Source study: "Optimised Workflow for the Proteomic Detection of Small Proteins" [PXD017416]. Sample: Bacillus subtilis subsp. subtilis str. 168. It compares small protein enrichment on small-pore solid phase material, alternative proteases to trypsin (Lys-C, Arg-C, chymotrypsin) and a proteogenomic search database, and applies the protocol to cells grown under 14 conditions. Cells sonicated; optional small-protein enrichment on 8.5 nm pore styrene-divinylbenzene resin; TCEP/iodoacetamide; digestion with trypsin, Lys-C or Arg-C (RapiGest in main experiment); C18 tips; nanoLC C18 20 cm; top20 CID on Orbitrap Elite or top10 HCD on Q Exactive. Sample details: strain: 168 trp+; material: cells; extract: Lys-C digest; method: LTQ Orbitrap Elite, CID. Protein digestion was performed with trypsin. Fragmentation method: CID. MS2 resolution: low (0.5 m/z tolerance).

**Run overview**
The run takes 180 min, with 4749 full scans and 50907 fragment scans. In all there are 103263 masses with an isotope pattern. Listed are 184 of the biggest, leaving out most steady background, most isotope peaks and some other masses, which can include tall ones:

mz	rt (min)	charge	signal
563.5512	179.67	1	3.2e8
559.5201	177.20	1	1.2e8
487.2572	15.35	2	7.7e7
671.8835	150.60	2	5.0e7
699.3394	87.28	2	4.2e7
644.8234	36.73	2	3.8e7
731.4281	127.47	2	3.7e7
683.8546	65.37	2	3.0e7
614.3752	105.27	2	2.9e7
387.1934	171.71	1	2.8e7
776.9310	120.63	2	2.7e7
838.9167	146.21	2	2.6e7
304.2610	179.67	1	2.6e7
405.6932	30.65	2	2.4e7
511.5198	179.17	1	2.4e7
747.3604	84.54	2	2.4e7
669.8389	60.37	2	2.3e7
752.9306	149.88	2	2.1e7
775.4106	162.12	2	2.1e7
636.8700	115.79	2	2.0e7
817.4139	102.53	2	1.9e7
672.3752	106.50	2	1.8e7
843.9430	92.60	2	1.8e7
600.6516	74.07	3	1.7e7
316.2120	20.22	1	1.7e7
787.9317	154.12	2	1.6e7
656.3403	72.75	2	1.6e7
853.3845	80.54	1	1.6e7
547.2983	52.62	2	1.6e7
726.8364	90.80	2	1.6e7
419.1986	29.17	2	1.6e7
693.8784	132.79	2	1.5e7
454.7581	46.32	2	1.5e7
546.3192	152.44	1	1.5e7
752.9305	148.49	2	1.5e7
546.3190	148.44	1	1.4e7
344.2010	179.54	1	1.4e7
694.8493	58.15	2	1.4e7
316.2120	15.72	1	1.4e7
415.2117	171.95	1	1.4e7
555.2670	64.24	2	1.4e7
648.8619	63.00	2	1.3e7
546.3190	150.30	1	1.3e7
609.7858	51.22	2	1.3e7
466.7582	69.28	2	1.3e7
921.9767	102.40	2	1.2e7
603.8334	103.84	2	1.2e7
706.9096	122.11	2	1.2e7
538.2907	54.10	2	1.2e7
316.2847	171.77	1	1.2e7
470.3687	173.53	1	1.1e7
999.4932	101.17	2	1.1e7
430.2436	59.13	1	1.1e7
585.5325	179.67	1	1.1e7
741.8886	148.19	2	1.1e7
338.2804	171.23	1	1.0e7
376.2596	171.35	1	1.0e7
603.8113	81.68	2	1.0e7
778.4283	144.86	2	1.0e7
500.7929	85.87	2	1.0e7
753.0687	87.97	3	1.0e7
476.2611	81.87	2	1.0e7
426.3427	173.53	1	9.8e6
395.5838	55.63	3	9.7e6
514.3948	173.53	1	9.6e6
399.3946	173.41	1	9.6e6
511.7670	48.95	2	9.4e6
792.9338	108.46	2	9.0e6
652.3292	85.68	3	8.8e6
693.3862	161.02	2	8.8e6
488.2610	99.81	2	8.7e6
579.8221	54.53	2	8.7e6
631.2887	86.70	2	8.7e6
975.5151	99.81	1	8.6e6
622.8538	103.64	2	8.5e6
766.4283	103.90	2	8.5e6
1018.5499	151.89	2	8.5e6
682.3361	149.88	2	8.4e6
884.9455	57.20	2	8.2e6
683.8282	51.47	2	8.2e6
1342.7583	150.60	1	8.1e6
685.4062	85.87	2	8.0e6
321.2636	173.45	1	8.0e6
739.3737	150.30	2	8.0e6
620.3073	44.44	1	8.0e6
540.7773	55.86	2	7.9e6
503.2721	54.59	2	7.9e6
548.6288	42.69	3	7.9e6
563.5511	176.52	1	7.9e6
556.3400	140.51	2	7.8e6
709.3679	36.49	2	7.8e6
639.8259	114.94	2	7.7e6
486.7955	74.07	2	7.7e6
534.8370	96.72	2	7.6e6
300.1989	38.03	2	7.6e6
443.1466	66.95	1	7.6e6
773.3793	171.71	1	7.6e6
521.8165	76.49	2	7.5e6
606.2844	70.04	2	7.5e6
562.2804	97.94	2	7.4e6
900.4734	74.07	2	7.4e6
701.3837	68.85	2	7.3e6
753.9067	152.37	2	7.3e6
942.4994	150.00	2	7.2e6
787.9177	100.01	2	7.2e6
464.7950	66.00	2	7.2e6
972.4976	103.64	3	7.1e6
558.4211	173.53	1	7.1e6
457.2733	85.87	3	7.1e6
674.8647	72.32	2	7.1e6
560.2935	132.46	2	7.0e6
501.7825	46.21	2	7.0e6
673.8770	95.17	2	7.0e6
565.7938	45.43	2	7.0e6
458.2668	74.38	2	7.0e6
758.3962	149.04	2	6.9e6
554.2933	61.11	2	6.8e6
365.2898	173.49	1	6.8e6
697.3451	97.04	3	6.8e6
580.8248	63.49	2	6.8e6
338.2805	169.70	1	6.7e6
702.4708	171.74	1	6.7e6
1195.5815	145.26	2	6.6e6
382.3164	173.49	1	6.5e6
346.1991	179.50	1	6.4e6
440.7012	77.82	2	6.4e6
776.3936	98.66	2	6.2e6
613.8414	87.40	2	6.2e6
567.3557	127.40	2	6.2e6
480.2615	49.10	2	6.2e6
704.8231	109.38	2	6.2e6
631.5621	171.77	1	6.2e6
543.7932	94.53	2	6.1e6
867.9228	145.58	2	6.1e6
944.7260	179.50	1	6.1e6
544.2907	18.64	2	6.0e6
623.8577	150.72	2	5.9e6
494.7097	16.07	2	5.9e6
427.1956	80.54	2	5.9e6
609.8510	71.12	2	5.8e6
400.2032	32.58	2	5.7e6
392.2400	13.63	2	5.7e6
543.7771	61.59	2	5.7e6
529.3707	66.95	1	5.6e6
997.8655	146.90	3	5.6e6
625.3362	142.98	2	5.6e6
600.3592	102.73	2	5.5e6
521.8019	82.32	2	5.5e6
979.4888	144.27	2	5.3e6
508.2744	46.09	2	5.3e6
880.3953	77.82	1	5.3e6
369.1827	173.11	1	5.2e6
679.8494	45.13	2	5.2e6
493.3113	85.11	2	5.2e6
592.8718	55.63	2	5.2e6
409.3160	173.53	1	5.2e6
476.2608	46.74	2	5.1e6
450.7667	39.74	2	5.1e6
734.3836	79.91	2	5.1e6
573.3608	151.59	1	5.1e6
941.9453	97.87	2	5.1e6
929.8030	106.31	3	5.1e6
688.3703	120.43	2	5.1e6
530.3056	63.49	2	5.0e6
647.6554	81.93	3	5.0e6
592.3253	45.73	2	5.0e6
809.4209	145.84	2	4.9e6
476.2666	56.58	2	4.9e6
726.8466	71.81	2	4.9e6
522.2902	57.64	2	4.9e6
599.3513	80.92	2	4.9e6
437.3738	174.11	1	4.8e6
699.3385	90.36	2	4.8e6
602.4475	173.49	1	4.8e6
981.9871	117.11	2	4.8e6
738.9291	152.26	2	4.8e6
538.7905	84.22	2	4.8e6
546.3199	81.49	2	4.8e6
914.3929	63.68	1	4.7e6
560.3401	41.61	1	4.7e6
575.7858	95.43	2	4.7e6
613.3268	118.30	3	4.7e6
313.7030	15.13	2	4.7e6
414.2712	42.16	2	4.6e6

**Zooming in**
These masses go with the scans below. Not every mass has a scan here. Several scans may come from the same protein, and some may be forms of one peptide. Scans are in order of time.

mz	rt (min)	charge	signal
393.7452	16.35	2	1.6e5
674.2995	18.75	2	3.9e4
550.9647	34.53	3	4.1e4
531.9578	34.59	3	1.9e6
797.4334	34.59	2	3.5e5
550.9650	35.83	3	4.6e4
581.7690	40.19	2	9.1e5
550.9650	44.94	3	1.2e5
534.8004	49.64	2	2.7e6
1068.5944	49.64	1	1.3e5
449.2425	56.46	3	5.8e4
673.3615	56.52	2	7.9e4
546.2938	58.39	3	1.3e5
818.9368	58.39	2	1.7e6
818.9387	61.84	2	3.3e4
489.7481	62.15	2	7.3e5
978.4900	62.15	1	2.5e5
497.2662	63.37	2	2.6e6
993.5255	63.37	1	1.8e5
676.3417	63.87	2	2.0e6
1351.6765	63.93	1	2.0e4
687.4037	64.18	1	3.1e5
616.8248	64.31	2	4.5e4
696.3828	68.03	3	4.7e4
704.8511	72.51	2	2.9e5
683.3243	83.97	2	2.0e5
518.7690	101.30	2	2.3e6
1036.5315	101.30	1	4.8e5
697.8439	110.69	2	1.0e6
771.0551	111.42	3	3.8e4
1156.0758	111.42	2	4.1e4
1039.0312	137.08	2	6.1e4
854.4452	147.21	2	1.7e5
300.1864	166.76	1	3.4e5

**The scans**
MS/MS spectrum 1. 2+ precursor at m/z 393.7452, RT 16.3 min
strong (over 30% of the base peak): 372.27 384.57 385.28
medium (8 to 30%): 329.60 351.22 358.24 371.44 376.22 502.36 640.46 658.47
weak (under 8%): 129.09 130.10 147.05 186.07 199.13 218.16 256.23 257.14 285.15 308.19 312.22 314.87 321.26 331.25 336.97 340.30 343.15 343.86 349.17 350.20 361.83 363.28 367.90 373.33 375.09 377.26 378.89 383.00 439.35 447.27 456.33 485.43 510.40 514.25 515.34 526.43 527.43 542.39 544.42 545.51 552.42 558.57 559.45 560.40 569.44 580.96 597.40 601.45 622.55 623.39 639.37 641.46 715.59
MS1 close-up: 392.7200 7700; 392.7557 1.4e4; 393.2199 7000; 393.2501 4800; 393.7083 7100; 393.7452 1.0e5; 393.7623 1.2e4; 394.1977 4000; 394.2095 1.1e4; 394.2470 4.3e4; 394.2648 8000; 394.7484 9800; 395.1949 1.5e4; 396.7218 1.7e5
Best candidate: AGGVK[Carbamyl]IAK
Assignment confidence: 90%
Lower-ranked matches: none found
From: Succinate--CoA ligase [ADP-forming] subunit beta (sucC, P80886)
Peak annotations: 147.05 is y1 | 186.07 is b3 | 218.16 is y2 | 257.14 is a4 | 285.15 is b4 | 329.60 is y6 2+ | 331.25 is y3 | 358.24 is y7 2+ | 384.57 is prec-H2O 2+ | 439.35 is b5-NH3 | 502.36 is y4 | 552.42 is b6-NH3 | 569.44 is b6 | 601.45 is y5 | 623.39 is b7-NH3 | 640.46 is b7 | 658.47 is y6 | 715.59 is y7

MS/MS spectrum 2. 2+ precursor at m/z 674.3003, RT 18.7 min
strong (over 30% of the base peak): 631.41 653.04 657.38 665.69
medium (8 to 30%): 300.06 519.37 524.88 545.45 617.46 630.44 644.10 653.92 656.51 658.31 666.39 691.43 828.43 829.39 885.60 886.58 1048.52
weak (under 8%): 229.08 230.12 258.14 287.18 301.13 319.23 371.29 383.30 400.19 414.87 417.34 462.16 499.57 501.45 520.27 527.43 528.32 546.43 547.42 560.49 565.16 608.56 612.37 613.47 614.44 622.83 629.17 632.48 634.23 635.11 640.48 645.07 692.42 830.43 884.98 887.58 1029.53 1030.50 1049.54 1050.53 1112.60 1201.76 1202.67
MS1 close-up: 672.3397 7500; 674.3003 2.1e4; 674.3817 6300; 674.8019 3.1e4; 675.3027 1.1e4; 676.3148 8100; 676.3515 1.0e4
Best candidate: [Carbamyl]-ANAYGHGDAETAK
Assignment confidence: 85%
Lower-ranked matches: none found
From: Alanine racemase 1 (alr1, P10725)
Peak annotations: 229.08 is b2 | 300.06 is b3 | 319.23 is y3 | 414.87 is y8 2+ | 519.37 is y5 | 520.27 is b5 | 524.88 is y10 2+ | 560.49 is y11 2+ | 617.46 is y12 2+ | 657.38 is b6 | 658.31 is b6 13C | 665.69 is prec-H2O 2+ | 691.43 is y7 | 692.42 is y7 13C | 828.43 is y8 | 829.39 is b8 | 830.43 is b8 13C | 885.60 is y9 | 886.58 is y9 13C | 1029.53 is b10 | 1048.52 is y10 | 1049.54 is y10 13C | 1112.60 is b11-H2O

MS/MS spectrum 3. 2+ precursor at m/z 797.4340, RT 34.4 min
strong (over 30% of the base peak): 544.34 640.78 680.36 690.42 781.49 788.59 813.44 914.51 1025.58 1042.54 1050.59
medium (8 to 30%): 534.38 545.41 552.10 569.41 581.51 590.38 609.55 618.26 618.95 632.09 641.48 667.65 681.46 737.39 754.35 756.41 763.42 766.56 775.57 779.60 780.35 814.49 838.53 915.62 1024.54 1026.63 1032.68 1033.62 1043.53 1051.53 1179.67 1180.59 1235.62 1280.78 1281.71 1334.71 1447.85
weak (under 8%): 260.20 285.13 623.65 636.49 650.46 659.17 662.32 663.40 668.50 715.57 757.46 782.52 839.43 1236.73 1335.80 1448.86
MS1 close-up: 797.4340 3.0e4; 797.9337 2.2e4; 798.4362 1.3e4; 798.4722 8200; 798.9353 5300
Best candidate: TLVTHQTGPDGQVIK
Assignment confidence: 99%
Lower-ranked matches: none found
From: Succinate--CoA ligase [ADP-forming] subunit beta (sucC, P80886)
Peak annotations: 260.20 is y2 | 534.38 is b5-H2O | 544.34 is y5 | 545.41 is y5 13C | 581.51 is y11-H2O 2+ | 590.38 is y11 2+ | 640.78 is y12 2+ | 662.32 is b6-H2O | 680.36 is b6 | 681.46 is b6 13C | 690.42 is y13 2+ | 756.41 is y7 | 757.46 is y7 13C | 763.42 is b7-H2O | 781.49 is b7 | 782.52 is b7 13C | 788.59 is prec-H2O 2+ | 813.44 is y8 | 814.49 is y8 13C | 838.53 is b8 | 839.43 is b8 13C | 914.51 is y9 | 915.62 is y9 13C | 1024.54 is y10-H2O | 1025.58 is y10-NH3 | 1026.63 is y10-NH3 13C | 1042.54 is y10 | 1043.53 is y10 13C | 1050.59 is b10 | 1051.53 is b10 13C | 1179.67 is y11 | 1180.59 is y11 13C | 1235.62 is b12 | 1236.73 is b12 13C | 1280.78 is y12 | 1281.71 is y12 13C | 1334.71 is b13 | 1335.80 is b13 13C | 1447.85 is b14 | 1448.86 is b14 13C

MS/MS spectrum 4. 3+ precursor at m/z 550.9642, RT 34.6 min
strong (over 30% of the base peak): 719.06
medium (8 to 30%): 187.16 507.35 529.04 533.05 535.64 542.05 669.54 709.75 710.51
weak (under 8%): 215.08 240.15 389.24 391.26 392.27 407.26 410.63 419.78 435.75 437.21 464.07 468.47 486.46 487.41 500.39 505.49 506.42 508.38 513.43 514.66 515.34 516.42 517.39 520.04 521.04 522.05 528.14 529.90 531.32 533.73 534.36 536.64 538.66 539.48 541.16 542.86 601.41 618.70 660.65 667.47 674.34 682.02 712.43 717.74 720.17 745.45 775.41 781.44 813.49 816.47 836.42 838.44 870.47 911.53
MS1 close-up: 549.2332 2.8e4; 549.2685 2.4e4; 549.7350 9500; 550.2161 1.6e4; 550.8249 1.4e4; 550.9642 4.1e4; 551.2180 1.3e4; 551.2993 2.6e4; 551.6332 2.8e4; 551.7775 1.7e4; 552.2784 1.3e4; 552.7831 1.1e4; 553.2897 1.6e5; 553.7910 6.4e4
Best candidate: TLVTHQTGPD[Carbamidomethyl]GQVIK
Assignment confidence: 40%
Lower-ranked matches: TLVTHQTGPDGQVIK[Carbamidomethyl] (15%)
From: Succinate--CoA ligase [ADP-forming] subunit beta (sucC, P80886), if the peptide is right
Peak annotations (top candidate): 187.16 is a2 | 215.08 is b2 | 391.26 is b7 2+ | 435.75 is y8 2+ | 486.46 is y9 2+ | 669.54 is y12 2+ | 709.75 is y13-H2O 2+ | 719.06 is y13 2+ | 781.44 is b7 | 813.49 is y7 | 838.44 is b8 | 870.47 is y8

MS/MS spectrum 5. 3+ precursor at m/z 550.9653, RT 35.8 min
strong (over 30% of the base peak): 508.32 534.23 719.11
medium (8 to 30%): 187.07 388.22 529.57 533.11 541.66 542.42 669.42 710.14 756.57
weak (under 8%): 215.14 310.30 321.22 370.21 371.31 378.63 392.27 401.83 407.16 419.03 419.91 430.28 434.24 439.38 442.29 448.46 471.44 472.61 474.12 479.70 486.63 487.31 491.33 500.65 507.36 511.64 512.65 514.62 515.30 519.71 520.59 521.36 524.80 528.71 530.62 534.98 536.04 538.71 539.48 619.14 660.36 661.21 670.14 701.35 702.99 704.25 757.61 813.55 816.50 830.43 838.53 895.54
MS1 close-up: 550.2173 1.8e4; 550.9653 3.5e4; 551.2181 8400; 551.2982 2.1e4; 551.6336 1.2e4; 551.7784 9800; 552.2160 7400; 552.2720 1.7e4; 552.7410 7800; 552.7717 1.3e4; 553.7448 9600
Compared with scan 3, the neutral mass is about 57.02 Da heavier. The peaks in common include scan 3's y7 and y8. Shifted by that mass, divided by the ion's charge: scan 3's b7 to 838.53, b8 to 895.54, y12 2+ to 669.42, y13 2+ to 719.11.
Best candidate: TLVTH[Carbamidomethyl]QTGPDGQVIK
Assignment confidence: 65%
Lower-ranked matches: none found
From: Succinate--CoA ligase [ADP-forming] subunit beta (sucC, P80886), if the peptide is right
Peak annotations: 187.07 is a2 | 215.14 is b2 | 487.31 is y4 | 669.42 is y12 2+ | 710.14 is y13-H2O 2+ | 719.11 is y13 2+ | 756.57 is y7 | 757.61 is y7 13C | 813.55 is y8 | 838.53 is b7 | 895.54 is b8

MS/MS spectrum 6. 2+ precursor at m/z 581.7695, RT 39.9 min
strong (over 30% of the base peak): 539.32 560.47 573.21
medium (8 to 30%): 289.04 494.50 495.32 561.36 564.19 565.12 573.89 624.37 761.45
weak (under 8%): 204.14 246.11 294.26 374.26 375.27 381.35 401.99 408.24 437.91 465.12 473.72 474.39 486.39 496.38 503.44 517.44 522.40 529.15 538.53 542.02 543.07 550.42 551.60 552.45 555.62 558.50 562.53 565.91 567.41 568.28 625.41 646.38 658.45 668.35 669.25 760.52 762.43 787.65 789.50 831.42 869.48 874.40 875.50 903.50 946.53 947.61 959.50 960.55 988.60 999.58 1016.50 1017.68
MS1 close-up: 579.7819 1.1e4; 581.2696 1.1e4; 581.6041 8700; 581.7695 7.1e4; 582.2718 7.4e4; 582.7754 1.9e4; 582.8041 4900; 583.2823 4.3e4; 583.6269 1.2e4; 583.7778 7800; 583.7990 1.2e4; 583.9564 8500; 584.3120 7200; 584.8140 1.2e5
Best candidate: [Carbamyl]-MNIHEYQGK
Assignment confidence: 85%
Lower-ranked matches: none found
From: Succinate--CoA ligase [ADP-forming] subunit beta (sucC, P80886)
Peak annotations: 289.04 is b2 | 374.26 is a3 | 381.35 is y6 2+ | 437.91 is y7 2+ | 495.32 is y4 | 496.38 is y4 13C | 539.32 is b4 | 573.21 is prec-H2O 2+ | 624.37 is y5 | 625.41 is y5 13C | 668.35 is b5 | 669.25 is b5 13C | 761.45 is y6 | 762.43 is y6 13C | 831.42 is b6 | 959.50 is b7 | 1016.50 is b8

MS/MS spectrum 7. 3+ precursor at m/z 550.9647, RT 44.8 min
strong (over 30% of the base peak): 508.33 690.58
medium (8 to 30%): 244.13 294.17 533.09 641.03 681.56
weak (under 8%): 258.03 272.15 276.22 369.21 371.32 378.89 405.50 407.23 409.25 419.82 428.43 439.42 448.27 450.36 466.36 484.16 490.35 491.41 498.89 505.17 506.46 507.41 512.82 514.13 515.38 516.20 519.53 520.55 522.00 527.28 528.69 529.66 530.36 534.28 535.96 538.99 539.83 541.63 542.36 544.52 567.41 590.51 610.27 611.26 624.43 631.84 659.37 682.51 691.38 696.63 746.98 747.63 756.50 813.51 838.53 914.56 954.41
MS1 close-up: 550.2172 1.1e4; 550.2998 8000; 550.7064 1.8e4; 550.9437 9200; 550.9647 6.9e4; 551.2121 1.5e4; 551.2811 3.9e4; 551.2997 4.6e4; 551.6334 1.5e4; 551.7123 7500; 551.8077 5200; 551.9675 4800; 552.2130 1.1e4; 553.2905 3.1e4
Relative to scan 3, the neutral mass is about 57.02 Da heavier. Recurring here: that scan's y7, y8, y9, y11 2+, y12 2+ and y13 2+.
Best candidate: [Carbamidomethyl]-TLVTHQTGPDGQVIK
Assignment confidence: 80%
Lower-ranked matches: none found
From: Succinate--CoA ligase [ADP-forming] subunit beta (sucC, P80886), if the peptide is right
Peak annotations: 244.13 is a2 or y4 2+ | 272.15 is b2 | 378.89 is y7 2+ | 407.23 is y8 2+ | 522.00 is y10 2+ | 590.51 is y11 2+ | 641.03 is y12 2+ | 681.56 is y13-H2O 2+ | 690.58 is y13 2+ | 696.63 is b13 2+ | 746.98 is y14 2+ | 756.50 is y7 | 813.51 is y8 | 914.56 is y9

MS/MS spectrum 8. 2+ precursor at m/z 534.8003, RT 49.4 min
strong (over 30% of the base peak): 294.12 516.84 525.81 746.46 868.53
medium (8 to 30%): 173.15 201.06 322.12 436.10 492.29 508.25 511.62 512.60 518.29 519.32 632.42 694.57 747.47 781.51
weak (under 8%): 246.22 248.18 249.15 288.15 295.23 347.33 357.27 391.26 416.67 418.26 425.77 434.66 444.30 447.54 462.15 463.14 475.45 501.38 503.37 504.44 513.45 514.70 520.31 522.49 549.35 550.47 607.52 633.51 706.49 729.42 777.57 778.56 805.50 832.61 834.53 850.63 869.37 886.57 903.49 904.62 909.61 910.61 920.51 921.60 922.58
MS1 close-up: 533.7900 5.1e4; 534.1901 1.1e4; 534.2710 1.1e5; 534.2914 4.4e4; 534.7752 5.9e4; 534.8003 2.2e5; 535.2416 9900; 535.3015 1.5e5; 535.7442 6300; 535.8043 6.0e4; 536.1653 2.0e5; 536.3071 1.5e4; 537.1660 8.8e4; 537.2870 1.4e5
Best candidate: SLSSSVYVVK
Assignment confidence: 99%
Lower-ranked matches: none found
From: Succinate--CoA ligase [ADP-forming] subunit beta (sucC, P80886)
Peak annotations: 173.15 is a2 | 201.06 is b2 | 246.22 is y2 | 288.15 is b3 | 347.33 is a4 | 357.27 is b4-H2O | 444.30 is b5-H2O | 462.15 is b5 | 508.25 is y4 | 525.81 is prec-H2O 2+ | 607.52 is y5 | 694.57 is y6 | 706.49 is b7-H2O | 781.51 is y7 | 805.50 is b8-H2O | 850.63 is y8-H2O | 868.53 is y8 | 869.37 is y8 13C | 904.62 is b9-H2O | 922.58 is b9

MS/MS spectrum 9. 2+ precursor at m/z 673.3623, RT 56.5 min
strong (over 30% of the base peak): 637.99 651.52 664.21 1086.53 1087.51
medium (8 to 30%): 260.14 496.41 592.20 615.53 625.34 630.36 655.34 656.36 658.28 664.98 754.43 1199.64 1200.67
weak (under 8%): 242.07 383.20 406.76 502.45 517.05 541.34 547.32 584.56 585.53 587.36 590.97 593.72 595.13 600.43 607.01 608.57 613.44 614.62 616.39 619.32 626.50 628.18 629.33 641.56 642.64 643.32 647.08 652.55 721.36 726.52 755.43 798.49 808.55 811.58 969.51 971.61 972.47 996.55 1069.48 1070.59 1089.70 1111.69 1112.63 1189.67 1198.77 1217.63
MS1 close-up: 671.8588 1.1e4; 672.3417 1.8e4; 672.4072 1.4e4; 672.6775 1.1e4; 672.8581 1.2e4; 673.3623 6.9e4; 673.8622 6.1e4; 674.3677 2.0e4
Best candidate: RLLIEEGC[Carbamidomethyl]DIK
Assignment confidence: 99%
Lower-ranked matches: none found
From: Succinate--CoA ligase [ADP-forming] subunit beta (sucC, P80886)
Peak annotations: 260.14 is y2 | 383.20 is b3 | 496.41 is b4 | 592.20 is y5 | 625.34 is b5 | 626.50 is b5 13C | 664.21 is prec-H2O 2+ | 721.36 is y6 | 754.43 is b6 | 755.43 is b6 13C | 811.58 is b7 | 971.61 is b8 | 1069.48 is b9-NH3 | 1086.53 is b9 | 1087.51 is b9 13C | 1189.67 is y10 | 1199.64 is b10 | 1200.67 is b10 13C

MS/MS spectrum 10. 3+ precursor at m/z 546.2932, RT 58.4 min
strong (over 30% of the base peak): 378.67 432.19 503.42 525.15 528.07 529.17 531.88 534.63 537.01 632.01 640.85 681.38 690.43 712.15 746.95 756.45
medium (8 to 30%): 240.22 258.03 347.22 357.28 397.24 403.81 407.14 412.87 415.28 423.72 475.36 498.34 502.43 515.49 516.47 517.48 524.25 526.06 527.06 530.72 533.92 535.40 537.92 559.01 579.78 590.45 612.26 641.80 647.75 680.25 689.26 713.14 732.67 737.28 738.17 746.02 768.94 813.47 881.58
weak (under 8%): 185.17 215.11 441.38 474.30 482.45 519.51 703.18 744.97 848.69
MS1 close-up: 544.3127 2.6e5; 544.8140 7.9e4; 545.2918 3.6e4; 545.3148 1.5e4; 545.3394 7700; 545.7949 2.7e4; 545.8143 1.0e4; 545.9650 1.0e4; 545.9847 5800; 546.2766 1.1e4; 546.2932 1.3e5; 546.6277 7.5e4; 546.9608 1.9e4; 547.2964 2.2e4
Relative to scan 3, this peptide measures about 43.00 Da heavier. Shared peaks include scan 3's y7, y8, y11 2+, y12 2+ and y13 2+. Shifted by that mass: scan 3's b8 to 881.58.
Best candidate: [Carbamyl]-TLVTHQTGPDGQVIK
Assignment confidence: 85%
Lower-ranked matches: none found
From: Succinate--CoA ligase [ADP-forming] subunit beta (sucC, P80886)
Peak annotations: 240.22 is b2-H2O | 258.03 is b2 | 357.28 is b3 | 378.67 is y7 2+ | 407.14 is y8 2+ | 412.87 is b7 2+ | 441.38 is b8 2+ | 590.45 is y11 2+ | 640.85 is y12 2+ | 689.26 is b13 2+ | 690.43 is y13 2+ | 746.02 is b14 2+ | 746.95 is y14 2+ | 756.45 is y7 | 813.47 is y8 | 881.58 is b8

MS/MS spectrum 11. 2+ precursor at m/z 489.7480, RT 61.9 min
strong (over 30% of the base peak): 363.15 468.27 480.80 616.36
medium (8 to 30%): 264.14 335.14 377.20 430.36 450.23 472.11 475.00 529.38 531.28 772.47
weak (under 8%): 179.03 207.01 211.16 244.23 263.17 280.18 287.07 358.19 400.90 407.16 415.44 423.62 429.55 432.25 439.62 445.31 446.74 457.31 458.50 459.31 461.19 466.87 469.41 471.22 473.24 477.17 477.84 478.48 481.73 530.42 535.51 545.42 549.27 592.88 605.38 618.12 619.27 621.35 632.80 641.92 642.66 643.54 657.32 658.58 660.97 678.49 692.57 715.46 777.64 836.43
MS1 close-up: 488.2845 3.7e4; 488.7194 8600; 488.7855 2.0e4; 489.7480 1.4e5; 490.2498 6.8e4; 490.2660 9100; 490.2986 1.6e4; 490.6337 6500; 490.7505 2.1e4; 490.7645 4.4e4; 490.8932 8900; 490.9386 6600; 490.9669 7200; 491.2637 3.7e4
Best candidate: [Carbamyl]-YGVSVPEGK
Assignment confidence: 90%
Lower-ranked matches: none found
From: Succinate--CoA ligase [ADP-forming] subunit beta (sucC, P80886)
Peak annotations: 179.03 is a1 | 264.14 is b2 | 335.14 is a3 | 363.15 is b3 | 430.36 is y4 | 432.25 is b4-H2O | 450.23 is b4 | 480.80 is prec-H2O 2+ | 529.38 is y5 | 530.42 is y5 13C | 531.28 is b5-H2O | 549.27 is b5 | 616.36 is y6 | 715.46 is y7 | 772.47 is y8

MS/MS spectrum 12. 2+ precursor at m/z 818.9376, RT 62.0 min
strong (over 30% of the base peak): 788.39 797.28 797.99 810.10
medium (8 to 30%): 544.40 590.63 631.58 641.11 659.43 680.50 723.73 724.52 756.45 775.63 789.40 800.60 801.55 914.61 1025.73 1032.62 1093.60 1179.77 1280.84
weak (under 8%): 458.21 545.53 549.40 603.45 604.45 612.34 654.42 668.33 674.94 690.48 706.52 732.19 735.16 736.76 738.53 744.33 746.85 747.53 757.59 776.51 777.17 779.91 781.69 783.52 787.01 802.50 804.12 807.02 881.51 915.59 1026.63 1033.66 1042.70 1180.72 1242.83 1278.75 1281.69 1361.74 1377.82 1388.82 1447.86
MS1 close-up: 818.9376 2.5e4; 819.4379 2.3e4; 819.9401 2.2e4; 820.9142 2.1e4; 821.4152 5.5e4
The same neutral mass as scan 10, at another charge, but 4 min later. Recurring here: that scan's b8, y7, y11 2+, y12 2+ and y13 2+.
Best candidate: [Carbamyl]-TLVTHQTGPDGQVIK
Assignment confidence: 85%
Lower-ranked matches: none found
From: Succinate--CoA ligase [ADP-forming] subunit beta (sucC, P80886)
Peak annotations: 544.40 is y5 | 545.53 is y5 13C | 590.63 is y11 2+ | 641.11 is y12 2+ | 659.43 is y6 | 690.48 is y13 2+ | 706.52 is b6-NH3 | 738.53 is y7-H2O | 756.45 is y7 | 757.59 is y7 13C | 810.10 is prec-H2O 2+ | 881.51 is b8 | 914.61 is y9 | 915.59 is y9 13C | 1042.70 is y10 | 1093.60 is b10 | 1179.77 is y11 | 1180.72 is y11 13C | 1278.75 is b12 | 1280.84 is y12 | 1281.69 is y12 13C | 1361.74 is y13-H2O | 1377.82 is b13

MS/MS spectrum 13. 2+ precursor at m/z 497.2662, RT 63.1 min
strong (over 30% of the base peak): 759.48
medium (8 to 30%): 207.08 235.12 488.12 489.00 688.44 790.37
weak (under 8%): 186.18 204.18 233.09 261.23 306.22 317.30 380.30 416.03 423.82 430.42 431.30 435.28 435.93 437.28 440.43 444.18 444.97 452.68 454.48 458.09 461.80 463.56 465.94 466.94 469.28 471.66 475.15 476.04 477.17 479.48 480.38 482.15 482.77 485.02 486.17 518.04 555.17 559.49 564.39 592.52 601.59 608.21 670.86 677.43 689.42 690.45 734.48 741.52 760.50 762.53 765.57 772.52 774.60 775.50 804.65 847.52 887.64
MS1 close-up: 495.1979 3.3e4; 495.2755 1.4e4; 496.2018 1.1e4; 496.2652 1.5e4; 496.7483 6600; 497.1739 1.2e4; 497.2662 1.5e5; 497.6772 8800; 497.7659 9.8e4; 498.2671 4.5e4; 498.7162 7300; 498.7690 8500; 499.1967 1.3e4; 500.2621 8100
Best candidate: AYAEELLGK
Assignment confidence: 99%
Lower-ranked matches: none found
From: Succinate--CoA ligase [ADP-forming] subunit beta (sucC, P80886)
Peak annotations: 204.18 is y2 | 207.08 is a2 | 235.12 is b2 | 306.22 is b3 | 317.30 is y3 | 380.30 is y7 2+ | 430.42 is y4 | 431.30 is y4 13C | 435.28 is b4 | 461.80 is y8 2+ | 488.12 is prec-H2O 2+ | 559.49 is y5 | 564.39 is b5 | 677.43 is b6 | 688.44 is y6 | 689.42 is y6 13C | 759.48 is y7 | 760.50 is y7 13C | 790.37 is b7

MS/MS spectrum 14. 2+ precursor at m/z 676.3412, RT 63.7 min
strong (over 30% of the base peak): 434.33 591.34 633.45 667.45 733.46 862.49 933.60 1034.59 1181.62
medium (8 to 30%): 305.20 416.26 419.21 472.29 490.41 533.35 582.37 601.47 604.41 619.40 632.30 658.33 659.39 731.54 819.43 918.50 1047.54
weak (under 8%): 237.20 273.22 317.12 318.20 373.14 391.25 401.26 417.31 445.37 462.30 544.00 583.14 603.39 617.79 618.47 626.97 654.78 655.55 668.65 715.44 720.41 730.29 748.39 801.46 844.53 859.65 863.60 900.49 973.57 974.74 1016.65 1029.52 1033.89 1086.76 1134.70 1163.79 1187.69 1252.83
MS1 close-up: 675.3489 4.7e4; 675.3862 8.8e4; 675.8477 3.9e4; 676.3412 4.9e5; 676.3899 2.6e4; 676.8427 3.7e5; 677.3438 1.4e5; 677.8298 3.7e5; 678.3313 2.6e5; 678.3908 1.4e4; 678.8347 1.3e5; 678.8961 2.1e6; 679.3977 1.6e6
Best candidate: VAFTAEEAVESAK
Assignment confidence: 99%
Lower-ranked matches: none found
From: Succinate--CoA ligase [ADP-forming] subunit beta (sucC, P80886)
Peak annotations: 305.20 is y3 | 318.20 is b3 | 391.25 is a4 | 401.26 is b4-H2O | 416.26 is y4-H2O | 419.21 is b4 | 434.33 is y4 | 462.30 is a5 | 472.29 is b5-H2O | 490.41 is b5 | 533.35 is y5 | 582.37 is y11-H2O 2+ | 591.34 is y11 2+ | 601.47 is b6-H2O | 604.41 is y6 | 619.40 is b6 | 626.97 is y12 2+ | 667.45 is prec-H2O 2+ | 715.44 is y7-H2O | 720.41 is a7 | 733.46 is y7 | 748.39 is b7 | 801.46 is b8-H2O | 819.43 is b8 | 844.53 is y8-H2O | 862.49 is y8 | 863.60 is y8 13C | 900.49 is b9-H2O | 918.50 is b9 | 933.60 is y9 | 1016.65 is y10-H2O | 1029.52 is b10-H2O | 1034.59 is y10 | 1047.54 is b10 | 1134.70 is b11 | 1181.62 is y11 | 1187.69 is b12-H2O

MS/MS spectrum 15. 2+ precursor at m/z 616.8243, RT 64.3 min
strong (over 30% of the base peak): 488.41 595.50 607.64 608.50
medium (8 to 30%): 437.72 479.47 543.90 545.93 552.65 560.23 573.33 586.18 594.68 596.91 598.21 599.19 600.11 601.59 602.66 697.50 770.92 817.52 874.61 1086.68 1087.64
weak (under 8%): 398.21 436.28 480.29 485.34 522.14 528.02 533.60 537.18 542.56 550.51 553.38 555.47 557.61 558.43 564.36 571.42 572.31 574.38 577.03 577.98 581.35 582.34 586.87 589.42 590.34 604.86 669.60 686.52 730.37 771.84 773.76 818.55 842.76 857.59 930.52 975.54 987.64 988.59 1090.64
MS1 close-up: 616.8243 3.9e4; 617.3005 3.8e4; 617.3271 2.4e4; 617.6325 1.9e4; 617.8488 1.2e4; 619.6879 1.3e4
Best candidate: [Carbamyl]-VDTGMNRLGVK
Assignment confidence: 85%
Lower-ranked matches: none found
From: Alanine racemase 1 (alr1, P10725)
Peak annotations: 479.47 is y9-H2O 2+ | 488.41 is y9 2+ | 543.90 is b10 2+ | 545.93 is y10 2+ | 555.47 is y5-NH3 | 607.64 is prec-H2O 2+ | 669.60 is y6-NH3 | 686.52 is y6 | 817.52 is y7 or b7 | 857.59 is y8-NH3 | 874.61 is y8 | 930.52 is b8 | 975.54 is y9 | 987.64 is b9 | 988.59 is b9 13C | 1086.68 is b10 | 1087.64 is b10 13C | 1090.64 is y10

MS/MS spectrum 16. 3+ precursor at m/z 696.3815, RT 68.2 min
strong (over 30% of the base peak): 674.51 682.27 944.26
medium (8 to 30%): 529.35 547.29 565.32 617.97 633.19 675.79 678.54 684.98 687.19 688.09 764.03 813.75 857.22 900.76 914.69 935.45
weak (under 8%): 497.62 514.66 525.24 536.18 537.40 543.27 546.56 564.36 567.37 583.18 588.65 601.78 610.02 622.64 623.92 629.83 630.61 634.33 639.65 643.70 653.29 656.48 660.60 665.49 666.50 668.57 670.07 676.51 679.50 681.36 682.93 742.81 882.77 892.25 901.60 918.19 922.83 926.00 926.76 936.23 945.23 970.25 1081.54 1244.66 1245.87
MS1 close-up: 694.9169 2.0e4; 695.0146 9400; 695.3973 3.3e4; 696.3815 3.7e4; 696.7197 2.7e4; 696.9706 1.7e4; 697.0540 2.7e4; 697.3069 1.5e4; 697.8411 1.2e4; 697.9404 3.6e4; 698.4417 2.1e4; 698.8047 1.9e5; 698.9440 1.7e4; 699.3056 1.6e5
Best candidate: SLSSSVYVVK[Carbamyl]AQIHAGGRGK
Assignment confidence: 70%
Lower-ranked matches: SLSSSVYVVKAQIHAGGRGK[Carbamyl] (15%)
From: Succinate--CoA ligase [ADP-forming] subunit beta (sucC, P80886)
Peak annotations (top candidate): 543.27 is b6-H2O | 547.29 is b10 2+ | 633.19 is y12 2+ | 682.27 is y7 or y13 2+ | 764.03 is y14 2+ | 813.75 is y15 2+ | 857.22 is y16 2+ | 900.76 is y17 2+ | 944.26 is y18 2+

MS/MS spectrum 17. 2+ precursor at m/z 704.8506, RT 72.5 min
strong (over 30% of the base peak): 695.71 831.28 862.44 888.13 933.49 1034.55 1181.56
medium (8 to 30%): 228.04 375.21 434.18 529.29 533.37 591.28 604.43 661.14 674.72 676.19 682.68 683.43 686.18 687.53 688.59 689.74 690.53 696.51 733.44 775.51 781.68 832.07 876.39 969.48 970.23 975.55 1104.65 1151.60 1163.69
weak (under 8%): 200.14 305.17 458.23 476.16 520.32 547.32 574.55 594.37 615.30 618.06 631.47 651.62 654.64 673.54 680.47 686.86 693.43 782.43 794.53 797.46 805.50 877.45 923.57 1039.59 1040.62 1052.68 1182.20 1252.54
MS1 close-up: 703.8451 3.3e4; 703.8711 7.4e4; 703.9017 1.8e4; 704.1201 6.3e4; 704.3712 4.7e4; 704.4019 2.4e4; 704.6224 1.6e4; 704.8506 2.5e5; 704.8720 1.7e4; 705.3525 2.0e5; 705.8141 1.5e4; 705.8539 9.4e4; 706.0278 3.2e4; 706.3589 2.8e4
Compared with scan 14, the neutral mass is about 57.02 Da heavier. Shared peaks include that scan's y5, y6, y7, y8, y9, y10, y11 and y11 2+. Shifted by that mass: scan 14's b3 to 375.21, b4 to 476.16, b5 to 547.32, b7 to 805.50, b8 to 876.39.
Best candidate: [Carbamidomethyl]-VAFTAEEAVESAK
Assignment confidence: 80%
Lower-ranked matches: none found
From: Succinate--CoA ligase [ADP-forming] subunit beta (sucC, P80886), if the peptide is right
Peak annotations: 228.04 is b2 | 305.17 is y3 | 375.21 is b3 | 434.18 is y4 | 476.16 is b4 | 529.29 is b5-H2O | 533.37 is y5 | 547.32 is b5 | 591.28 is y11 2+ | 604.43 is y6 | 695.71 is prec-H2O 2+ | 733.44 is y7 | 805.50 is b7 | 862.44 is y8 | 876.39 is b8 | 877.45 is b8 13C | 933.49 is y9 | 975.55 is b9 | 1034.55 is y10 | 1104.65 is b10 | 1163.69 is y11-H2O or a11 | 1181.56 is y11 | 1252.54 is y12

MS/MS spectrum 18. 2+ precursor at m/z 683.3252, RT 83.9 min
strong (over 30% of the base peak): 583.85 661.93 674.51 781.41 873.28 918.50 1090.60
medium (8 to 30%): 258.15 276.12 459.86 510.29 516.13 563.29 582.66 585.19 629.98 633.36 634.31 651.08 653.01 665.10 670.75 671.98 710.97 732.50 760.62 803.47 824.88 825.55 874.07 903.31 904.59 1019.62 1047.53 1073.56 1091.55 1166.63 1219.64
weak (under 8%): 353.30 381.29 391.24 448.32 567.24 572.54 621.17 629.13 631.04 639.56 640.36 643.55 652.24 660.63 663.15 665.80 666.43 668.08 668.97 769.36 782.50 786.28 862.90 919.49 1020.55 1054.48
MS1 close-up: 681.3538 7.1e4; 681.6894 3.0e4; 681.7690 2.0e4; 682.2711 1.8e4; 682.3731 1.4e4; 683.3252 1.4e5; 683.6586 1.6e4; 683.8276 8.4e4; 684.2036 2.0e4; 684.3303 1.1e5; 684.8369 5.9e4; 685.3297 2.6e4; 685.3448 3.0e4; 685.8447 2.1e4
Best candidate: [Carbamyl]-GVFTHFATADEK
Assignment confidence: 85%
Lower-ranked matches: none found
From: Alanine racemase 1 (alr1, P10725)
Peak annotations: 258.15 is y2-H2O | 276.12 is y2 | 391.24 is y3 | 448.32 is b4 | 459.86 is y8 2+ | 510.29 is y9 2+ | 563.29 is y5 | 567.24 is b5-H2O | 583.85 is y10 2+ | 585.19 is b5 | 633.36 is y11 2+ | 634.31 is y6 | 674.51 is prec-H2O 2+ | 732.50 is b6 | 781.41 is y7 | 782.50 is y7 13C | 803.47 is b7 | 904.59 is b8 | 918.50 is y8 | 919.49 is y8 13C | 1019.62 is y9 | 1020.55 is y9 13C | 1090.60 is b10 | 1091.55 is b10 13C | 1166.63 is y10 | 1219.64 is b11

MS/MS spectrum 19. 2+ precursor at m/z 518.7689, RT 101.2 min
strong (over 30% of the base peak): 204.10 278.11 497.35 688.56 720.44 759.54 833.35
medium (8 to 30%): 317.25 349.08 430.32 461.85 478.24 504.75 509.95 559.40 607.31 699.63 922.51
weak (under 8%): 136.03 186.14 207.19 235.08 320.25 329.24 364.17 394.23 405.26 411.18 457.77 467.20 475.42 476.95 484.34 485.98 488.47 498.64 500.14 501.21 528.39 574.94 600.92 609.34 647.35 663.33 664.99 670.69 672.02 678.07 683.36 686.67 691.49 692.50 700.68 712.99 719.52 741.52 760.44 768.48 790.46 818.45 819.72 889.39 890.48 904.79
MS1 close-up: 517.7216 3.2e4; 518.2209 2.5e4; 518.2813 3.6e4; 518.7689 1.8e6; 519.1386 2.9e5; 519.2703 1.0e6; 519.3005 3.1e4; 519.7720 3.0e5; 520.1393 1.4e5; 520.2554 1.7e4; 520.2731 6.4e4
Relative to scan 13, the neutral mass is about 43.01 Da heavier. The peaks in common include that scan's y2, y3, y4, y5, y6, y7 and y8 2+. Shifted by that mass: that scan's b2 to 278.11, b3 to 349.08, b4 to 478.24, b5 to 607.31, b6 to 720.44.
Best candidate: [Carbamyl]-AYAEELLGK
Assignment confidence: 90%
Lower-ranked matches: none found
From: Succinate--CoA ligase [ADP-forming] subunit beta (sucC, P80886)
Peak annotations: 136.03 is Imm-Y | 186.14 is y2-H2O | 204.10 is y2 | 278.11 is b2 | 317.25 is y3 | 349.08 is b3 | 430.32 is y4 | 461.85 is y8 2+ | 478.24 is b4 | 509.95 is prec-H2O 2+ | 559.40 is y5 | 607.31 is b5 | 688.56 is y6 | 720.44 is b6 | 759.54 is y7 | 760.44 is y7 13C | 833.35 is b7 | 890.48 is b8 | 922.51 is y8

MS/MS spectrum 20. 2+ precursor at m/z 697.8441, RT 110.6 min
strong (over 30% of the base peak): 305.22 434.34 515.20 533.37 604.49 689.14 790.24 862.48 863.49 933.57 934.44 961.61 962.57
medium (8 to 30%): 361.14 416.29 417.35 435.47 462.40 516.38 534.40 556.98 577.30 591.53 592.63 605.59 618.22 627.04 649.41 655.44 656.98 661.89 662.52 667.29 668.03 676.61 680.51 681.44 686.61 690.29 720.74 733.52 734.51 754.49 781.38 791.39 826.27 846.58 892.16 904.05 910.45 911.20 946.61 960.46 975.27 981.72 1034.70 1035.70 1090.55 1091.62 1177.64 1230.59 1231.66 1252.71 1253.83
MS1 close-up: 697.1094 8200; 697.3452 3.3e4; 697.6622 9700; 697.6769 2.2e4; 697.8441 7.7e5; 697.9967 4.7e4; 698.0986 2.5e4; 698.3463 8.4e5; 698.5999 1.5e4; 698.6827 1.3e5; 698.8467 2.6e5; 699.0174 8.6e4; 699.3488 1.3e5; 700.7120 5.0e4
Compared with scan 14, this peptide measures about 43.01 Da heavier. Shared peaks include that scan's y4, y6, y7, y8, y9, y10, y11 2+ and y12 2+. Moved by the same mass: scan 14's b4 to 462.40, b6 to 662.52, b9 to 961.61, b10 to 1090.55, b11 to 1177.64.
Best candidate: [Carbamyl]-VAFTAEEAVESAK
Assignment confidence: 90%
Lower-ranked matches: none found
From: Succinate--CoA ligase [ADP-forming] subunit beta (sucC, P80886)
Peak annotations: 305.22 is y3 | 416.29 is y4-H2O | 434.34 is y4 | 435.47 is y4 13C | 462.40 is b4 | 533.37 is y5 or b5 | 591.53 is y11 2+ | 604.49 is y6 | 605.59 is y6 13C | 627.04 is y12 2+ | 662.52 is b6 | 689.14 is prec-H2O 2+ | 733.52 is y7 | 862.48 is y8 | 863.49 is y8 13C | 933.57 is y9 | 961.61 is b9 | 962.57 is b9 13C | 1034.70 is y10 | 1035.70 is y10 13C | 1090.55 is b10 | 1091.62 is b10 13C | 1177.64 is b11 | 1230.59 is b12-H2O | 1231.66 is b12-H2O 13C | 1252.71 is y12

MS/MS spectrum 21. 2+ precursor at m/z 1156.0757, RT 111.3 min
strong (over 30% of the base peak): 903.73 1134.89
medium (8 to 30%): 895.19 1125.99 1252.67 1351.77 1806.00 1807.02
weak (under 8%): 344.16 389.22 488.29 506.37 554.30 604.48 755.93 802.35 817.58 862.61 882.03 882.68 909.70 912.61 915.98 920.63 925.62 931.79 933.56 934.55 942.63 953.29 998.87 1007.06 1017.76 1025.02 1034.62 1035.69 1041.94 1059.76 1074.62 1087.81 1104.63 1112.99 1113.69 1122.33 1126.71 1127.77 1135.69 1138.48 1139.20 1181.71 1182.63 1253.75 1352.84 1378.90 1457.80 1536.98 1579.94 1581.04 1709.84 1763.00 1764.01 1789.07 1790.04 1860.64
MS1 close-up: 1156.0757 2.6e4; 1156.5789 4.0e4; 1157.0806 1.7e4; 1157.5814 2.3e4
Compared with scan 20, the neutral mass is about 916.46 Da heavier. Recurring here: scan 20's y6, y8, y9, y10 and y12.
Best candidate: YGVSVPEGK[Carbamyl]VAFTAEEAVESAK
Assignment confidence: 85%
Lower-ranked matches: none found
From: Succinate--CoA ligase [ADP-forming] subunit beta (sucC, P80886)
Peak annotations: 389.22 is b4-H2O | 488.29 is b5-H2O | 506.37 is b5 | 604.48 is y6 | 862.61 is y8 | 903.73 is y17 2+ | 933.56 is y9 | 934.55 is y9 13C | 953.29 is y18 2+ | 1034.62 is y10 | 1035.69 is y10 13C | 1113.69 is b11-NH3 | 1181.71 is y11 | 1182.63 is y11 13C | 1252.67 is y12 | 1253.75 is y12 13C | 1351.77 is y13 | 1352.84 is y13 13C | 1579.94 is y15 | 1581.04 is y15 13C | 1789.07 is y17-NH3 | 1790.04 is y17-NH3 13C | 1806.00 is y17 | 1807.02 is y17 13C

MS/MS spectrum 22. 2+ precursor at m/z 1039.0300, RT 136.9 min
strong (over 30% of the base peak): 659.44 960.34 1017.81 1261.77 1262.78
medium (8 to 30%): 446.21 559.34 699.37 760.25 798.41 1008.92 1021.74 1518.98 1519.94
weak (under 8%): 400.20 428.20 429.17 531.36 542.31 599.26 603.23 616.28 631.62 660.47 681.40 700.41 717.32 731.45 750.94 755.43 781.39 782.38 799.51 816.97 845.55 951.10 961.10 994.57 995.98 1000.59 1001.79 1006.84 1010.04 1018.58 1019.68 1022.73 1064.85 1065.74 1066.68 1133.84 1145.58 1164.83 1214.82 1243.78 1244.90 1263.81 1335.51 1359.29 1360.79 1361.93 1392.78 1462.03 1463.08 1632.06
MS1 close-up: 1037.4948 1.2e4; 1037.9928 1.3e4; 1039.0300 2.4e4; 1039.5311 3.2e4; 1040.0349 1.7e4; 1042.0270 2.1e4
Best candidate: [Carbamyl]-DTWIGTVPVGYADGWLRK
Assignment confidence: 75%
Lower-ranked matches: none found
From: Alanine racemase 1 (alr1, P10725), if the peptide is right
Peak annotations: 428.20 is b3-H2O | 429.17 is b3-H2O 13C | 446.21 is b3 | 531.36 is a4 | 542.31 is b4-NH3 | 559.34 is b4 | 616.28 is b5 | 631.62 is y11 2+ | 659.44 is y5 | 660.47 is y5 13C | 699.37 is b6-H2O | 717.32 is b6 | 731.45 is y13 2+ | 760.25 is y14 2+ | 798.41 is b7-H2O | 799.51 is b7-H2O 13C | 845.55 is y7 | 960.34 is y17 2+ | 994.57 is b9-H2O | 1065.74 is y9 | 1164.83 is y10 | 1243.78 is y11-H2O | 1261.77 is y11 | 1262.78 is y11 13C | 1360.79 is y12 | 1361.93 is y12 13C | 1518.98 is y14 | 1519.94 is y14 13C | 1632.06 is y15

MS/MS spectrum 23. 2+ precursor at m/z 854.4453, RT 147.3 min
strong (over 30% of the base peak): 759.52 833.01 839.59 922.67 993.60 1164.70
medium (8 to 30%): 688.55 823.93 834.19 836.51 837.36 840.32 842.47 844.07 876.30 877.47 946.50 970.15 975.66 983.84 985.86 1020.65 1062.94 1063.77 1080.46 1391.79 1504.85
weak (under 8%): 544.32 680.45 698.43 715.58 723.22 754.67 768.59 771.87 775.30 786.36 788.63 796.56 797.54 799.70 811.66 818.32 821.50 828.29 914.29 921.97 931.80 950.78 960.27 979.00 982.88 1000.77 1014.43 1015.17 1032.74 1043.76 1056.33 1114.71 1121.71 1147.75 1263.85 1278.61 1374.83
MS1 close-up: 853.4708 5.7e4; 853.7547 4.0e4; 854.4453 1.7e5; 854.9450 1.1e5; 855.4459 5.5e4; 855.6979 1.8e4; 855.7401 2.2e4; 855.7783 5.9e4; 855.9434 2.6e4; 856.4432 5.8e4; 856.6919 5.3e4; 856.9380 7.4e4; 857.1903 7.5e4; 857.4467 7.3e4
Against scan 19, the neutral mass is about 671.35 Da heavier. Shared peaks include scan 19's y6, y7 and y8. Moved by the same mass: that scan's b3 to 1020.65 (b9 here), b5 to 1278.61 (b11 here), b6 to 1391.79 (b12 here), b7 to 1504.85 (b13 here).
Best candidate: SLDEVK[Carbamyl]AYAEELLGK
Assignment confidence: 90%
Lower-ranked matches: none found
From: Succinate--CoA ligase [ADP-forming] subunit beta (sucC, P80886)
Peak annotations: 544.32 is b5 | 688.55 is y6 | 698.43 is b6-NH3 | 715.58 is b6 | 754.67 is y13 2+ | 759.52 is y7 | 768.59 is b7-H2O | 786.36 is b7 | 922.67 is y8 | 975.66 is y9-H2O | 993.60 is y9 | 1020.65 is b9 | 1121.71 is a10 | 1147.75 is y10-NH3 | 1164.70 is y10 | 1263.85 is y11 | 1278.61 is b11 | 1391.79 is b12 | 1504.85 is b13

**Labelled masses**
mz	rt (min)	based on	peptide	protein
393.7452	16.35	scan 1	AGGVK[Carbamyl]IAK	sucC
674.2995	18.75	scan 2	[Carbamyl]-ANAYGHGDAETAK	alr1
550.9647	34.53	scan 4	TLVTHQTGPD[Carbamidomethyl]GQVIK (only a guess)	sucC, if the peptide is right
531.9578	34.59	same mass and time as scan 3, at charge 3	TLVTHQTGPDGQVIK	sucC
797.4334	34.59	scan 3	TLVTHQTGPDGQVIK	sucC
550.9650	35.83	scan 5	TLVTH[Carbamidomethyl]QTGPDGQVIK (uncertain)	sucC, if the peptide is right
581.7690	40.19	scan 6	[Carbamyl]-MNIHEYQGK	sucC
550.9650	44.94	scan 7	[Carbamidomethyl]-TLVTHQTGPDGQVIK (uncertain)	sucC, if the peptide is right
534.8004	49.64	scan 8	SLSSSVYVVK	sucC
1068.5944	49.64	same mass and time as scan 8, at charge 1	SLSSSVYVVK	sucC
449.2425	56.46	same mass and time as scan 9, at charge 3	RLLIEEGC[Carbamidomethyl]DIK	sucC
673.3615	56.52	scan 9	RLLIEEGC[Carbamidomethyl]DIK	sucC
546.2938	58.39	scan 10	[Carbamyl]-TLVTHQTGPDGQVIK	sucC
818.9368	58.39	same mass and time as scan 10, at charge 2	[Carbamyl]-TLVTHQTGPDGQVIK	sucC
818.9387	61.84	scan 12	[Carbamyl]-TLVTHQTGPDGQVIK	sucC
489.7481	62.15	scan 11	[Carbamyl]-YGVSVPEGK	sucC
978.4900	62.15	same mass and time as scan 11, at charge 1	[Carbamyl]-YGVSVPEGK	sucC
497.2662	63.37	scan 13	AYAEELLGK	sucC
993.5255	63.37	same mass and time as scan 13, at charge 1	AYAEELLGK	sucC
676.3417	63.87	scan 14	VAFTAEEAVESAK	sucC
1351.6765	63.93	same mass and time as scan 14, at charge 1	VAFTAEEAVESAK	sucC
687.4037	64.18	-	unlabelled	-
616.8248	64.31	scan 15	[Carbamyl]-VDTGMNRLGVK	alr1
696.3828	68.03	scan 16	SLSSSVYVVK[Carbamyl]AQIHAGGRGK (site uncertain)	sucC
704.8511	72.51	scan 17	[Carbamidomethyl]-VAFTAEEAVESAK (uncertain)	sucC, if the peptide is right
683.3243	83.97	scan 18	[Carbamyl]-GVFTHFATADEK	alr1
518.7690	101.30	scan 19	[Carbamyl]-AYAEELLGK	sucC
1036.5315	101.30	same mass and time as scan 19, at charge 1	[Carbamyl]-AYAEELLGK	sucC
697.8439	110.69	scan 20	[Carbamyl]-VAFTAEEAVESAK	sucC
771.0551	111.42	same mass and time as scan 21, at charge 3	YGVSVPEGK[Carbamyl]VAFTAEEAVESAK	sucC
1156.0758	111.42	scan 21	YGVSVPEGK[Carbamyl]VAFTAEEAVESAK	sucC
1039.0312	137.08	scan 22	[Carbamyl]-DTWIGTVPVGYADGWLRK (uncertain)	alr1, if the peptide is right
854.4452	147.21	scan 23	SLDEVK[Carbamyl]AYAEELLGK	sucC
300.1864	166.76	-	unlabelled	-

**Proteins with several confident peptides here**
- Scans 1, 3, 6, 8, 9, 10, 11, 12, 13, 14, 16, 19, 20, 21 and 23: 11 peptides of Succinate--CoA ligase [ADP-forming] subunit beta (sucC, P80886). These scans cover residues 1-9 and 15-105 of its 385 residues. Scans 4, 5, 7 and 17 may belong here too.
- Scans 2, 15 and 18: 3 peptides of Alanine racemase 1 (alr1, P10725). These scans cover residues 42-54, 131-141 and 163-174 of its 389 residues. Scan 22 may belong here too.